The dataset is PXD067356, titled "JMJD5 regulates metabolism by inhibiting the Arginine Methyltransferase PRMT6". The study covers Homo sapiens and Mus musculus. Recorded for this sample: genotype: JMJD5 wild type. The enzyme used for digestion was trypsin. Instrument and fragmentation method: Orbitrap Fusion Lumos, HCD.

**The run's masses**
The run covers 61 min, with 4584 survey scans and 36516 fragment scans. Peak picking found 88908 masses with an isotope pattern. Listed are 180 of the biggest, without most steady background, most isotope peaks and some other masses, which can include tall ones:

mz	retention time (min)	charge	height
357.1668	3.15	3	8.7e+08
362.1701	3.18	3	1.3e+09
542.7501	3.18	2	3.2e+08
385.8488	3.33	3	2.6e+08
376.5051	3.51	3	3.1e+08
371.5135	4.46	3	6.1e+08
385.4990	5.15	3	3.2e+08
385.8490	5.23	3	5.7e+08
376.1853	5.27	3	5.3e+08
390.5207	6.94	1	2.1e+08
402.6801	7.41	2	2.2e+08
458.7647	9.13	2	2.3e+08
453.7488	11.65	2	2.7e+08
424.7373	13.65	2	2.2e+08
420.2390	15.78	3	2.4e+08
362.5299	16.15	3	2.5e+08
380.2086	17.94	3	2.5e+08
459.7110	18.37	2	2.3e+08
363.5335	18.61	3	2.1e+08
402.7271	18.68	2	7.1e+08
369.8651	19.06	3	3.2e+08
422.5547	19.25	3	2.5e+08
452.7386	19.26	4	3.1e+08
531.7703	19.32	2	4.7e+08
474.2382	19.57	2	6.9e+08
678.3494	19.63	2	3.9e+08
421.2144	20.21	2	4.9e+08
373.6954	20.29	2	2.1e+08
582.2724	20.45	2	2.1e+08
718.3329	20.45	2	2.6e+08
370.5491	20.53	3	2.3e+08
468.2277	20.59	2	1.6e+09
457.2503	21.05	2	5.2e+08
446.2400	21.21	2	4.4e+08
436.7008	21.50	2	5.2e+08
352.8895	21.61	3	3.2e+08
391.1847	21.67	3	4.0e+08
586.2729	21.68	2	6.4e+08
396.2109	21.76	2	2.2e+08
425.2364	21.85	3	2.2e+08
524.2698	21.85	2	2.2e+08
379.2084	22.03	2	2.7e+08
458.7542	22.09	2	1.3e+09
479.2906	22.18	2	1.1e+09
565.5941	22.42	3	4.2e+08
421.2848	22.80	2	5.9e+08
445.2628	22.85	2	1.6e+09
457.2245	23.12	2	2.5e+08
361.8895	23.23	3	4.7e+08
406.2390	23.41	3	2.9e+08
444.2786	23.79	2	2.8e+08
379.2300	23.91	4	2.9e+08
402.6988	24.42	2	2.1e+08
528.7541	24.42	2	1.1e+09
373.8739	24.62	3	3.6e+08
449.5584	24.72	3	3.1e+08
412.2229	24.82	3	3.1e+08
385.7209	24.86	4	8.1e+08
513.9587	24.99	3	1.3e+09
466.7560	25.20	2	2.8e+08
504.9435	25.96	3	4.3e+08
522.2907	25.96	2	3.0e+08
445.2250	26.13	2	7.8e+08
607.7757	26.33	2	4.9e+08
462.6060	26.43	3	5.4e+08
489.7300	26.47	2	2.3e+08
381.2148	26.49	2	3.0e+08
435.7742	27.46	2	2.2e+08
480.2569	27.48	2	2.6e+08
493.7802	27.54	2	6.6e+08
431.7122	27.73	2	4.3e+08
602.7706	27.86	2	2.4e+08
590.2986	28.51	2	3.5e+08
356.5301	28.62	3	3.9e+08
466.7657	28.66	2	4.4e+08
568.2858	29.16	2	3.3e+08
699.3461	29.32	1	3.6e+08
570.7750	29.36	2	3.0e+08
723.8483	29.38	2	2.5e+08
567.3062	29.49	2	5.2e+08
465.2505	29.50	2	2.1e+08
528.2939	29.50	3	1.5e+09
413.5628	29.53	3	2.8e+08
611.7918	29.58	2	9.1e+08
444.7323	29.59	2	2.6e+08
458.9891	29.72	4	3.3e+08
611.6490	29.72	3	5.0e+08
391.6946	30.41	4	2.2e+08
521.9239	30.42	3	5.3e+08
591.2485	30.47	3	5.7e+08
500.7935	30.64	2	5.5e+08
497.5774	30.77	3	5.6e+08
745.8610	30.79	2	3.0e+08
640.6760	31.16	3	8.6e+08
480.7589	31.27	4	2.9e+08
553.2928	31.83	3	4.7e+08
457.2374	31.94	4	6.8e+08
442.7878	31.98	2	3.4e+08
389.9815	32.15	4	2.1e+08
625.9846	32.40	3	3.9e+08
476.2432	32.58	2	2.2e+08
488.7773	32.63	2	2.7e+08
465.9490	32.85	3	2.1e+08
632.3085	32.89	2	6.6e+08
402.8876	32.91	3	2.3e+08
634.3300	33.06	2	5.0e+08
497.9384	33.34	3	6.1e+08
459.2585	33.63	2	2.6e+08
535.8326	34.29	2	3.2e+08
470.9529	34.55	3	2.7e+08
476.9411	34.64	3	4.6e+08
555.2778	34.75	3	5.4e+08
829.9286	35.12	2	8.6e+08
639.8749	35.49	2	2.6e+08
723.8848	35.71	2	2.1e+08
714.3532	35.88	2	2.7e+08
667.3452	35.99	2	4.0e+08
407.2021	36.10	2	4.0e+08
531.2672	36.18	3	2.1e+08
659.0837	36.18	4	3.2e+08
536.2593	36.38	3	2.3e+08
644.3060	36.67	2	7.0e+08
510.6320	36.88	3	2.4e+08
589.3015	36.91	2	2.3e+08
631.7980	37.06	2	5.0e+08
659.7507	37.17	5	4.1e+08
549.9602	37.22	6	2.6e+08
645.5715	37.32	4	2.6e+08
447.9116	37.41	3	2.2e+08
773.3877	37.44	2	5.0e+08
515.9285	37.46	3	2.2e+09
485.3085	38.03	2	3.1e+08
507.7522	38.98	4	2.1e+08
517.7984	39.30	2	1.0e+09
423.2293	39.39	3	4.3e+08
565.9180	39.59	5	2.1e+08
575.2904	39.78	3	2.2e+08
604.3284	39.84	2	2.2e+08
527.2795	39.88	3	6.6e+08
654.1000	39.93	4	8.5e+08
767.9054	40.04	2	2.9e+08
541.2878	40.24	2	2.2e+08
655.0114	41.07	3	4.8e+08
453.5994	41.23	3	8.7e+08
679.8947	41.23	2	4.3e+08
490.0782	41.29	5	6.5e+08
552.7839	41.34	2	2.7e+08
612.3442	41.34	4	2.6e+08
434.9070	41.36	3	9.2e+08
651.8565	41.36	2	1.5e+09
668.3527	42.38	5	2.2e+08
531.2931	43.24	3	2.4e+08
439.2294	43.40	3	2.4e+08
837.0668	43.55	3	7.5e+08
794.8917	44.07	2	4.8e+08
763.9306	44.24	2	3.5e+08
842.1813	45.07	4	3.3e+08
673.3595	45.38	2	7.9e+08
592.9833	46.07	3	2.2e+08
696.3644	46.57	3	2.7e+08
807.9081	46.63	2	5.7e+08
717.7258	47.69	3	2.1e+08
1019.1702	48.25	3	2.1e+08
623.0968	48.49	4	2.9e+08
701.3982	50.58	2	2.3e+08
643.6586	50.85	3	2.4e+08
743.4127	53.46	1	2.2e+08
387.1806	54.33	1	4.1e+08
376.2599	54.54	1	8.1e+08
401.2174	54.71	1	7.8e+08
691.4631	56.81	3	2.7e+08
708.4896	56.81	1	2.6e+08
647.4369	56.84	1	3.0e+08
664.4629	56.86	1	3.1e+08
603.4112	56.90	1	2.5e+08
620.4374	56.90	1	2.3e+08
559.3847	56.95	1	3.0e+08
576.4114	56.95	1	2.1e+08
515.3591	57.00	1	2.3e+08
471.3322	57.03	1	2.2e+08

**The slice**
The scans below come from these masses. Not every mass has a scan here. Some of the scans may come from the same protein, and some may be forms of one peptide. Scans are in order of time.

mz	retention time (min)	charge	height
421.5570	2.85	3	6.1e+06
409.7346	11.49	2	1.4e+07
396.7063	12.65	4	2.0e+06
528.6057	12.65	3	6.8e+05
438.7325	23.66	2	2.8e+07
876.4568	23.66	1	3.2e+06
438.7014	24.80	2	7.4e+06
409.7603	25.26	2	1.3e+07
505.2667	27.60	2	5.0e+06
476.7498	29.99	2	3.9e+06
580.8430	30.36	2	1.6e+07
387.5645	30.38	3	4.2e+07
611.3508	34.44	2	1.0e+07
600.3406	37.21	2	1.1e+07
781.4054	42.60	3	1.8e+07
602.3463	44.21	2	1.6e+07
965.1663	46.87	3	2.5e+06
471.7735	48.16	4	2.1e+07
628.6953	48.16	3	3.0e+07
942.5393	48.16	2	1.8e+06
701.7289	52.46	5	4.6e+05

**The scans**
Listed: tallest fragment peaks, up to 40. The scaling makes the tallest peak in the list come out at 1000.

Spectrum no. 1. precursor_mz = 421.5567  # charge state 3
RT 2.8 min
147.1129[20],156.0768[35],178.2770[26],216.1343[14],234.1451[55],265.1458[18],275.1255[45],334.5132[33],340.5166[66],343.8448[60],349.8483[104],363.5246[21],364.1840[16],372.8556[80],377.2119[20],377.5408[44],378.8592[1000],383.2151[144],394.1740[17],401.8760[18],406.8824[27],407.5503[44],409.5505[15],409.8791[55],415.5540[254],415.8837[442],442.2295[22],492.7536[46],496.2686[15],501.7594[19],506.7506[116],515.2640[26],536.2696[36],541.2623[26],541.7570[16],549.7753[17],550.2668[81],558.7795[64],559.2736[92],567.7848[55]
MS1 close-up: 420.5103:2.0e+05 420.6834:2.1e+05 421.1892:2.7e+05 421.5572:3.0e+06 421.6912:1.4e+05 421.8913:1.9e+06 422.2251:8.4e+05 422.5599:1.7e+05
Interpreted peaks: no ion series assigned
Candidate sequences: unassigned

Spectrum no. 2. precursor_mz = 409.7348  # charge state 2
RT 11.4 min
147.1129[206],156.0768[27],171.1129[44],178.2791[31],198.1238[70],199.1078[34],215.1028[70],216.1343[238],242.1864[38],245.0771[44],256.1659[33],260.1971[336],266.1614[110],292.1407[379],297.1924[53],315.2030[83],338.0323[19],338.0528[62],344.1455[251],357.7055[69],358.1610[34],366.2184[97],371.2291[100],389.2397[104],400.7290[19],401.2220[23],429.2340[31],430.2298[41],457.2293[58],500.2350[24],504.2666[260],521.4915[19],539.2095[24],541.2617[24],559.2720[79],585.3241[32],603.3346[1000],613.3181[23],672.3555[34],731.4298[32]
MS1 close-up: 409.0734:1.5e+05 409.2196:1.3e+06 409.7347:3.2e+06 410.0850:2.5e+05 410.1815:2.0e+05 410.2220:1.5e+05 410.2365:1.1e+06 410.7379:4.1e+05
Interpreted peaks:
mz,ion
147.1129,y1
260.1971,y2
389.2397,y3
504.2666,y4
603.3346,y5
731.4298,y6
366.2184,y6²⁺
216.1343,b2
315.2030,b3
430.2298,b4
559.2720,b5
672.3555,b6
242.1864,y2-H2O
371.2291,y3-H2O
585.3241,y5-H2O
357.7055,y6-NH3²⁺
198.1238,b2-H2O
199.1078,b2-NH3
297.1924,b3-H2O
541.2617,b5-H2O
400.7290,p-H2O²⁺
401.2220,p-NH3²⁺
215.1028,VD internal
245.0771,DE internal
344.1455,VDE internal
358.1610,DEL internal
457.2293,VDEL internal
Candidate sequences:
* SKVDELK [99%]
Protein: RalA-binding protein 1 (RALBP1, Q15311)

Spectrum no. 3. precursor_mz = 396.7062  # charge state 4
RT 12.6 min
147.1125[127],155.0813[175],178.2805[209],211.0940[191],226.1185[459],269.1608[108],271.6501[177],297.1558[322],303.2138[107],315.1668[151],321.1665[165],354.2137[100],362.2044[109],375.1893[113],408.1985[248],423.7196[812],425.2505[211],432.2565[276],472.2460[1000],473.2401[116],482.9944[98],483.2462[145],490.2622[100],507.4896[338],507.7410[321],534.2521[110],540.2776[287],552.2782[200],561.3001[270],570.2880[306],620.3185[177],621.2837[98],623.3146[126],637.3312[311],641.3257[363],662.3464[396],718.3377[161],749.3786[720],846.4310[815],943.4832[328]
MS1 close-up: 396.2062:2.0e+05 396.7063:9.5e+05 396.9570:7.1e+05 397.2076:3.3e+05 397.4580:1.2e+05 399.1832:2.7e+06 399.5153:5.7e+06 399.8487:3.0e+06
Interpreted peaks:
mz,ion
147.1125,y1
303.2138,y2
432.2565,y3
561.3001,y4
662.3464,y5
749.3786,y6
375.1893,y6²⁺
846.4310,y7
423.7196,y7²⁺
943.4832,y8
472.2460,y8²⁺
315.1668,y8³⁺
620.3185,y12²⁺
570.2880,b6
641.3257,b7
321.1665,b7²⁺
552.2782,b6-H2O
623.3146,b7-H2O
155.0813,PG internal
226.1185,PGA internal
297.1558,PGAA internal
354.2137,KPGA internal
Candidate sequences:
* TDKPGAAPPSTEERK [99%]
Protein: Mediator of RNA polymerase II transcription subunit 12 (MED12, Q93074)

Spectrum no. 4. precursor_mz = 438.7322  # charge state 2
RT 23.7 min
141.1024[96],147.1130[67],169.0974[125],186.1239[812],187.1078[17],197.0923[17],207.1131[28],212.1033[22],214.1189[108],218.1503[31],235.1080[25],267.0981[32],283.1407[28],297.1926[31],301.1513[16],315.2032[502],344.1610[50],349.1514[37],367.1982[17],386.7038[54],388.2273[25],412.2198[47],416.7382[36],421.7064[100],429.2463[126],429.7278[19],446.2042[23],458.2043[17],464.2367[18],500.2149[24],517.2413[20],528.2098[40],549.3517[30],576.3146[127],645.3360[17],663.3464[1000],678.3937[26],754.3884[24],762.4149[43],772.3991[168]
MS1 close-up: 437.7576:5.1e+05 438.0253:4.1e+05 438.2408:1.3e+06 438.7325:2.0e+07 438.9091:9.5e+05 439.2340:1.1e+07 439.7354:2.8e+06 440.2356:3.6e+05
Interpreted peaks:
mz,ion
147.1130,y1
218.1503,y2
315.2032,y3
429.2463,y4
576.3146,y5
663.3464,y6
762.4149,y7
214.1189,b2
301.1513,b3
297.1926,y3-H2O
412.2198,y4-NH3
645.3360,y6-H2O
197.0923,b2-NH3
283.1407,b3-H2O
186.1239,a2
429.7278,p-H2O²⁺
141.1024,PA-CO internal
169.0974,PA internal
187.1078,VS internal
207.1131,SF-CO internal
212.1033,NP internal
235.1080,SF internal
349.1514,SFN internal
446.2042,SFNP internal
Candidate sequences:
* NVSFNPAK [99%]
Protein: Mediator of RNA polymerase II transcription subunit 12 (MED12, Q93074)

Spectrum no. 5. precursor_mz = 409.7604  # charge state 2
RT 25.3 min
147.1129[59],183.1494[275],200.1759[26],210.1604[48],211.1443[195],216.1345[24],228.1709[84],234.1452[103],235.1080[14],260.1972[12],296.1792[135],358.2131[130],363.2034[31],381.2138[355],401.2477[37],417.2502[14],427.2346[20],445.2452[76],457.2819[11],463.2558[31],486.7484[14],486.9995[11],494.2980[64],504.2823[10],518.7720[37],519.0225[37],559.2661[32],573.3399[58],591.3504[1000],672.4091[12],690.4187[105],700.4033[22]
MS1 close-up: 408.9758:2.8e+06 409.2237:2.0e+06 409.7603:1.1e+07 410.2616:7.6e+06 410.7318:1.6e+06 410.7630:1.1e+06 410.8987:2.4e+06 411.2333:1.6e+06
Interpreted peaks:
mz,ion
147.1129,y1
234.1452,y2
381.2138,y3
494.2980,y4
591.3504,y5
296.1792,y5²⁺
690.4187,y6
228.1709,b2
672.4091,b6
216.1345,y2-H2O
363.2034,y3-H2O
573.3399,y5-H2O
210.1604,b2-H2O
211.1443,b2-NH3
200.1759,a2
401.2477,p-NH3²⁺
235.1080,FS internal
358.2131,PIF internal
445.2452,PIFS internal
457.2819,VPIF internal
Candidate sequences:
* KVPIFSK [99%]
Protein: Mediator of RNA polymerase II transcription subunit 12 (MED12, Q93074)

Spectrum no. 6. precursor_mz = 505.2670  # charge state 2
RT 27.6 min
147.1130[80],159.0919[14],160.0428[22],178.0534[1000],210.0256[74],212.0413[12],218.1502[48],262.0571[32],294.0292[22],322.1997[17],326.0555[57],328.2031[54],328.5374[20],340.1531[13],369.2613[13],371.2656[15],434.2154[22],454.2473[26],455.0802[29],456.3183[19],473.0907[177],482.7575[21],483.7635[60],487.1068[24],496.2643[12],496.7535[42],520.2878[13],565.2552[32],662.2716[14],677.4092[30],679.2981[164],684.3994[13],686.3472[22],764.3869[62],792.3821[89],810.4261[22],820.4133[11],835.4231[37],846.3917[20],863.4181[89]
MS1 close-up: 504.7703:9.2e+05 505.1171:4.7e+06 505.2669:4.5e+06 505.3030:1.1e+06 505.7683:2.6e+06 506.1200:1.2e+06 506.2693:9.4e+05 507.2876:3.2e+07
Interpreted peaks:
mz,ion
147.1130,y1
218.1502,y2
810.4261,y7
434.2154,b3
565.2552,b4
679.2981,b5
340.1531,b5²⁺
792.3821,b6
863.4181,b7
662.2716,b5-NH3
846.3917,b7-NH3
764.3869,a6
835.4231,a7
496.2643,p-H2O²⁺
496.7535,p-NH3²⁺
Candidate sequences:
* [Carbamyl]-RAYMNLAK [80%]
* something else [20%]
Protein: Mediator of RNA polymerase II transcription subunit 12 (MED12, Q93074), if the peptide is right

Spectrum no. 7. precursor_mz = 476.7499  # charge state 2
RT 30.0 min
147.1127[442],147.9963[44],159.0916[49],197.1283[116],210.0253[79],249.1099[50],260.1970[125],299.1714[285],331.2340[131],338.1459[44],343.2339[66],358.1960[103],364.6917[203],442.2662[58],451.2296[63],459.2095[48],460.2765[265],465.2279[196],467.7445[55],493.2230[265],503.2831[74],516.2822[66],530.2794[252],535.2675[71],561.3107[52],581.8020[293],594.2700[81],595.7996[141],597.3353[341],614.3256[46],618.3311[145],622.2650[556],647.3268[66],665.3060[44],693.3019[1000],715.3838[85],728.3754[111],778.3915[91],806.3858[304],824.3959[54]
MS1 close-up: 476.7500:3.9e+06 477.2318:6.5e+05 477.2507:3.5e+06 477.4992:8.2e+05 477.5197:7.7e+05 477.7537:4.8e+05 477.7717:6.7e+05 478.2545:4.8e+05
Interpreted peaks:
mz,ion
147.1127,y1
260.1970,y2
331.2340,y3
460.2765,y4
597.3353,y5
299.1714,y5²⁺
728.3754,y6
364.6917,y6²⁺
493.2230,b4
622.2650,b5
693.3019,b6
806.3858,b7
442.2662,y4-H2O
338.1459,b6-H2O²⁺
197.1283,a2
465.2279,a4
594.2700,a5
665.3060,a6
778.3915,a7
467.7445,p-H2O²⁺
451.2296,HEAL internal
Candidate sequences:
* [Gln->pyro-Glu]-QLMHEALK [99%]
Protein: Mediator of RNA polymerase II transcription subunit 12 (MED12, Q93074)

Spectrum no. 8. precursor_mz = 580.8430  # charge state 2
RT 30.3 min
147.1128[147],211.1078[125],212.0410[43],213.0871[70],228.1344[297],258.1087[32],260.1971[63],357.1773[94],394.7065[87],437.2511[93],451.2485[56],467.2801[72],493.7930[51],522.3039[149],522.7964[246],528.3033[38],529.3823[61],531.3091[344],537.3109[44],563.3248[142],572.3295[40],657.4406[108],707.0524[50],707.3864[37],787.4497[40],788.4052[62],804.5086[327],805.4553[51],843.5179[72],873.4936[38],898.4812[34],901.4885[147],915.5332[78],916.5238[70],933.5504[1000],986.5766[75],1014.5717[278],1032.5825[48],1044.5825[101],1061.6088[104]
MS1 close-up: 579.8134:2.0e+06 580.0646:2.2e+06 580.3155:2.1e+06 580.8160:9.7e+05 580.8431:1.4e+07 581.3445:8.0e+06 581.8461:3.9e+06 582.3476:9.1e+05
Interpreted peaks:
mz,ion
147.1128,y1
260.1971,y2
529.3823,y4
657.4406,y5
804.5086,y6
933.5504,y7
467.2801,y7²⁺
1061.6088,y8
531.3091,y8²⁺
228.1344,b2
357.1773,b3
788.4052,b6
394.7065,b6²⁺
901.4885,b7
451.2485,b7²⁺
1014.5717,b8
915.5332,y7-H2O
916.5238,y7-NH3
1044.5825,y8-NH3
522.3039,y8-H2O²⁺
522.7964,y8-NH3²⁺
211.1078,b2-NH3
873.4936,a7
986.5766,a8
572.3295,p-NH3²⁺
258.1087,QE internal
Candidate sequences:
* VQEFQRLLK [99%]
Protein: RalA-binding protein 1 (RALBP1, Q15311)

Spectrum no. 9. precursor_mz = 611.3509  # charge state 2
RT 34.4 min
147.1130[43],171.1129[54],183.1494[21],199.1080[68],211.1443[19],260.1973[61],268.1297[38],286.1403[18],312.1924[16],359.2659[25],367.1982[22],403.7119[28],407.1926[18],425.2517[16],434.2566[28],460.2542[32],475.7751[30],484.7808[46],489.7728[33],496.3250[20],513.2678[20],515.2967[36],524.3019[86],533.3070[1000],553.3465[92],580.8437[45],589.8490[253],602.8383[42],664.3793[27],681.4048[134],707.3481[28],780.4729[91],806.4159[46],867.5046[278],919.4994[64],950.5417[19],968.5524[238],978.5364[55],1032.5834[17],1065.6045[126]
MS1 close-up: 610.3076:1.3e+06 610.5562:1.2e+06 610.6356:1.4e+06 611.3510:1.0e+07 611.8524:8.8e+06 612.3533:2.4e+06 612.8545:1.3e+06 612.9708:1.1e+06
Interpreted peaks:
mz,ion
147.1130,y1
260.1973,y2
359.2659,y3
496.3250,y4
553.3465,y5
681.4048,y6
780.4729,y7
867.5046,y8
434.2566,y8²⁺
968.5524,y9
484.7808,y9²⁺
1065.6045,y10
533.3070,y10²⁺
664.3793,y6-NH3
425.2517,y8-H2O²⁺
950.5417,y9-H2O
475.7751,y9-H2O²⁺
524.3019,y10-H2O²⁺
602.8383,p-NH3²⁺
171.1129,PT-CO internal
199.1080,PT internal
268.1297,PTS-H2O internal
286.1403,PTS internal
513.2678,PTSVQ internal
Candidate sequences:
* [Carbamyl]-LPTSVQGHVLK [90%]
Protein: Mediator of RNA polymerase II transcription subunit 12 (MED12, Q93074)

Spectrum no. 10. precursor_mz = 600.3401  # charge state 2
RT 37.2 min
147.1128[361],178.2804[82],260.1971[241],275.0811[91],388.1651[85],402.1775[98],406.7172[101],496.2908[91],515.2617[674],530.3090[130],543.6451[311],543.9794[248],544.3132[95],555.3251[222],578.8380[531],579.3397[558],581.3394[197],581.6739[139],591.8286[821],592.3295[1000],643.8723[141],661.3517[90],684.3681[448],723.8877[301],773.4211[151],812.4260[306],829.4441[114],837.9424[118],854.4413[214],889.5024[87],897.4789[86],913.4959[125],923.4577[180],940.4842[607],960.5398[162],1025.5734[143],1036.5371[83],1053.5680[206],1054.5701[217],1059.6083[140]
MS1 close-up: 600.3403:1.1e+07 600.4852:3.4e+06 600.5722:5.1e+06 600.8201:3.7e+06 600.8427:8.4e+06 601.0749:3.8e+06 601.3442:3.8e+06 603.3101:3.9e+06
Interpreted peaks:
mz,ion
147.1128,y1
260.1971,y2
555.3251,b4
684.3681,b5
812.4260,b6
406.7172,b6²⁺
940.4842,b7
1053.5680,b8
1025.5734,y8-H2O
923.4577,b7-NH3
1036.5371,b8-NH3
591.8286,p-NH3²⁺
592.3295,p-NH3²⁺ iso1
1054.5701,b8 iso1
Candidate sequences:
* [Carbamyl]-LREIEQQIK [55%]
* something else [45%]
Protein: Mediator of RNA polymerase II transcription subunit 12 (MED12, Q93074), if the peptide is right

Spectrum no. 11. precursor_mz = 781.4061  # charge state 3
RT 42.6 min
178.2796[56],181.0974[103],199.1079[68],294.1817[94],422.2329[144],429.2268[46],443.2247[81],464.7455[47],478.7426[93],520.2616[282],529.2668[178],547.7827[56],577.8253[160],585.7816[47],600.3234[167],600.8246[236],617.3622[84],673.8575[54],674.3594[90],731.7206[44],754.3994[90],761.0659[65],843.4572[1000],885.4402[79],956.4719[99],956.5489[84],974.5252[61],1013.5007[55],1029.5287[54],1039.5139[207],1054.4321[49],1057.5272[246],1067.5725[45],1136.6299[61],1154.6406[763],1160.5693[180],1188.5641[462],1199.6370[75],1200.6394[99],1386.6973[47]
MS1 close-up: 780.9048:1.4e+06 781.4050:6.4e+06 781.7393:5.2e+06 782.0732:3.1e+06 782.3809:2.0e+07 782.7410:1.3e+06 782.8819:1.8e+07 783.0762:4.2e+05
Interpreted peaks:
mz,ion
617.3622,y6
843.4572,y8
422.2329,y8²⁺
956.5489,y9
1154.6406,y11
577.8253,y11²⁺
754.3994,b6
885.4402,b7
443.2247,b7²⁺
956.4719,b8
478.7426,b8²⁺
1057.5272,b9
529.2668,b9²⁺
1188.5641,b10
1013.5007,b18²⁺
1136.6299,y11-H2O
1039.5139,b9-H2O
520.2616,b9-H2O²⁺
585.7816,b10-H2O²⁺
1029.5287,a9
1160.5693,a10
181.0974,PT-H2O internal
199.1079,PT internal
Candidate sequences:
* PLRWSNMATMPTLPETQAGIK [90%]
Protein: RalA-binding protein 1 (RALBP1, Q15311)

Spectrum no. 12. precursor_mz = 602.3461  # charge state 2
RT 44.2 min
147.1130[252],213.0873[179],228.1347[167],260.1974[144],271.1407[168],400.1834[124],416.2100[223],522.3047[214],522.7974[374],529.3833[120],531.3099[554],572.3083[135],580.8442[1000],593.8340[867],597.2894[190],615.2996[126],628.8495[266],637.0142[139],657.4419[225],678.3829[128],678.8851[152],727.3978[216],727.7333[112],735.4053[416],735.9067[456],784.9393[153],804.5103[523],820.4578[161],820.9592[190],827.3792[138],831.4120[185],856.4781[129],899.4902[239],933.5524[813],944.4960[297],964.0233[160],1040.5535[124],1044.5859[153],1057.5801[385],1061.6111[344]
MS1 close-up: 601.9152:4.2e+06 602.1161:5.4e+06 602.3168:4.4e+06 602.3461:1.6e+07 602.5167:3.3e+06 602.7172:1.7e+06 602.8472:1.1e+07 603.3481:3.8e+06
Against scan 8, this peptide measures about 43.01 Da heavier. The peaks in common include that scan's y1, y2, y4, y5, y6, y7, y8 and y8²⁺. Moved by the same mass, divided by the ion's charge: that scan's b2 to 271.1407, b3 to 400.1834, b6 to 831.4120, b6²⁺ to 416.2100, b7 to 944.4960.
Interpreted peaks:
mz,ion
147.1130,y1
260.1974,y2
529.3833,y4
657.4419,y5
804.5103,y6
933.5524,y7
1061.6111,y8
531.3099,y8²⁺
271.1407,b2
400.1834,b3
831.4120,b6
416.2100,b6²⁺
944.4960,b7
1057.5801,b8
1044.5859,y8-NH3
522.3047,y8-H2O²⁺
522.7974,y8-NH3²⁺
1040.5535,b8-NH3
593.8340,p-NH3²⁺
Candidate sequences:
* [Carbamyl]-VQEFQRLLK [90%]
Protein: RalA-binding protein 1 (RALBP1, Q15311)

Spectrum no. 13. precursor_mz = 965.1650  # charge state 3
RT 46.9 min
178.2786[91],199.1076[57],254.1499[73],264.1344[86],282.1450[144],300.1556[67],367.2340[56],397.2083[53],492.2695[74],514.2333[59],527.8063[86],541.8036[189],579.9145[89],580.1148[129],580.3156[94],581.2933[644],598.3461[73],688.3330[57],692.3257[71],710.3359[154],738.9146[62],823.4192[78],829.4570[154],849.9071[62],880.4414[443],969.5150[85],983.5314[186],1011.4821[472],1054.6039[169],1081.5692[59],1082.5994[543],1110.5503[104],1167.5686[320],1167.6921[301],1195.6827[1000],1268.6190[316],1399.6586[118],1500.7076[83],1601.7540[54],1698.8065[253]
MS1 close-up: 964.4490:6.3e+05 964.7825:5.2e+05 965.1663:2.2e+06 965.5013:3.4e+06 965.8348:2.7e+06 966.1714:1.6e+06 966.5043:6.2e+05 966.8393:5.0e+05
Interpreted peaks:
mz,ion
397.2083,y3
199.1076,y3²⁺
581.2933,y5
710.3359,y6
823.4192,y7
880.4414,y8
1011.4821,y9
1110.5503,y10
1167.5686,y11
1268.6190,y12
1399.6586,y13
1500.7076,y14
1601.7540,y15
1698.8065,y16
849.9071,y16²⁺
829.4570,b7
983.5314,b9
492.2695,b9²⁺
1082.5994,b10
541.8036,b10²⁺
1195.6827,b11
598.3461,b11²⁺
282.1450,y5-H2O²⁺
692.3257,y6-H2O
738.9146,b14-H2O²⁺
1054.6039,a10
1167.6921,a11
254.1499,PGV internal
300.1556,PTT internal
367.2340,PGVL internal
Candidate sequences:
* LPTRPTYPGVLPTTMTGVMGLEPSSYK [99%]
Protein: Mediator of RNA polymerase II transcription subunit 12 (MED12, Q93074)

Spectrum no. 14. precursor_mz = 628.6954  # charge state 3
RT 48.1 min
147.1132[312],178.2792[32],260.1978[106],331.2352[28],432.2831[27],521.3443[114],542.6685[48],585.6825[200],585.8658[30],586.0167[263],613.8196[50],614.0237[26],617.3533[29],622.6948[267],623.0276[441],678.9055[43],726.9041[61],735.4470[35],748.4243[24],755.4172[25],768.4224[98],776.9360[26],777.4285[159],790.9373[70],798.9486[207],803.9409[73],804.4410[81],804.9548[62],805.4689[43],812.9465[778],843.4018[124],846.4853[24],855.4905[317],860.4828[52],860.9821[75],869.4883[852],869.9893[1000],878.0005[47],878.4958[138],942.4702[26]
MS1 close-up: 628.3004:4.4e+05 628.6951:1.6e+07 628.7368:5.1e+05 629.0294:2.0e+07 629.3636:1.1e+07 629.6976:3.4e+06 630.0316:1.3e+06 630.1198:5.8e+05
Interpreted peaks:
mz,ion
147.1132,y1
260.1978,y2
331.2352,y3
432.2831,y4
521.3443,y9²⁺
585.8658,y10²⁺
678.9055,y11²⁺
735.4470,y12²⁺
542.6685,y13³⁺
585.6825,y14³⁺
843.4018,b6
942.4702,b7
613.8196,b9²⁺
726.9041,b11²⁺
777.4285,b12²⁺
812.9465,b13²⁺
869.4883,b14²⁺
768.4224,b12-H2O²⁺
803.9409,b13-H2O²⁺
804.4410,b13-NH3²⁺
860.4828,b14-H2O²⁺
860.9821,b14-NH3²⁺
622.6948,p-H2O³⁺
623.0276,p-NH3³⁺
586.0167,y14³⁺ iso1
869.9893,b14²⁺ iso1
Candidate sequences:
* EERLWEVQRILTALK [99%]
Protein: RalA-binding protein 1 (RALBP1, Q15311)

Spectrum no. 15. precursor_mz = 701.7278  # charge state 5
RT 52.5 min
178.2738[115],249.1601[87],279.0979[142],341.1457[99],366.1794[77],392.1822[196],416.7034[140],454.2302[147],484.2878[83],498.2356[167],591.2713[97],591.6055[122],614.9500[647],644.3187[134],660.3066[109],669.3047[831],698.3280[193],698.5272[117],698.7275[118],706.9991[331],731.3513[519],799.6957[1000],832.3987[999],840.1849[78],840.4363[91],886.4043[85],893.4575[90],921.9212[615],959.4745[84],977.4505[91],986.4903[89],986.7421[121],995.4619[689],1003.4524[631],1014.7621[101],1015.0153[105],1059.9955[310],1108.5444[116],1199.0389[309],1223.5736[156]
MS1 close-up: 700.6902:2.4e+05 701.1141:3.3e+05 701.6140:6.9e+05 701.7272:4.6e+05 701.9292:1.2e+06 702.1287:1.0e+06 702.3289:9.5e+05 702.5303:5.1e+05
Interpreted peaks:
mz,ion
484.2878,y4
644.3187,y5
731.3513,y6
366.1794,y6²⁺
832.3987,y7
416.7034,y7²⁺
995.4619,y8
498.2356,y8²⁺
1108.5444,y9
1223.5736,y10
886.4043,b16²⁺
591.2713,b16³⁺
921.9212,b17²⁺
614.9500,b17³⁺
1003.4524,b18²⁺
669.3047,b18³⁺
1059.9955,b19²⁺
706.9991,b19³⁺
1199.0389,b21²⁺
799.6957,b21³⁺
977.4505,y8-H2O
698.3280,p-NH3⁵⁺
279.0979,YD internal
392.1822,LYD internal
591.6055,b16³⁺ iso1
698.5272,p-NH3⁵⁺ iso1
698.7275,p-NH3⁵⁺ iso2
Candidate sequences:
* HGMNRSDGSSAERC[Carbamidomethyl]ILAYLYDLYTSC[Carbamidomethyl]SHLK [90%]
Protein: Mediator of RNA polymerase II transcription subunit 12 (MED12, Q93074)

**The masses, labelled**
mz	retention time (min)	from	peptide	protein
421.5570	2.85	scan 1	unassigned	-
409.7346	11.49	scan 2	SKVDELK	RALBP1
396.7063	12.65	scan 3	TDKPGAAPPSTEERK	MED12
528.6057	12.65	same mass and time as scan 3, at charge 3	TDKPGAAPPSTEERK	MED12
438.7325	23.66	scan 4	NVSFNPAK	MED12
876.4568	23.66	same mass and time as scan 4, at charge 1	NVSFNPAK	MED12
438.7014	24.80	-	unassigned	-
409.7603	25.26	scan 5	KVPIFSK	MED12
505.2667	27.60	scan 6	[Carbamyl]-RAYMNLAK (uncertain)	MED12, if the peptide is right
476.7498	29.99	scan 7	[Gln->pyro-Glu]-QLMHEALK	MED12
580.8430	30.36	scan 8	VQEFQRLLK	RALBP1
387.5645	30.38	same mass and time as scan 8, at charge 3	VQEFQRLLK	RALBP1
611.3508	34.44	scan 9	[Carbamyl]-LPTSVQGHVLK	MED12
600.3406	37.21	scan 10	[Carbamyl]-LREIEQQIK (uncertain)	MED12, if the peptide is right
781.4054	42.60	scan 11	PLRWSNMATMPTLPETQAGIK	RALBP1
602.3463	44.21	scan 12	[Carbamyl]-VQEFQRLLK	RALBP1
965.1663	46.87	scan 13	LPTRPTYPGVLPTTMTGVMGLEPSSYK	MED12
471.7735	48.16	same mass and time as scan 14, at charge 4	EERLWEVQRILTALK	RALBP1
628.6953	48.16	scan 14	EERLWEVQRILTALK	RALBP1
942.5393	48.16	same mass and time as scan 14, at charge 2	EERLWEVQRILTALK	RALBP1
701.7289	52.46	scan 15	HGMNRSDGSSAERC[Carbamidomethyl]ILAYLYDLYTSC[Carbamidomethyl]SHLK	MED12

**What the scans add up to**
- Scans 2, 8, 11, 12 and 14: 4 peptides of RalA-binding protein 1 (RALBP1, Q15311). These scans cover residues 238-244, 300-308, 379-399 and 426-440 of its 655 residues.
- Scans 3, 4, 5, 7, 9, 13 and 15: 7 peptides of Mediator of RNA polymerase II transcription subunit 12 (MED12, Q93074). These scans cover residues 61-68, 132-138, 957-986, 1435-1445, 1527-1534, 1769-1783 and 1868-1894 of its 2177 residues. Scans 6 and 10 may belong here too.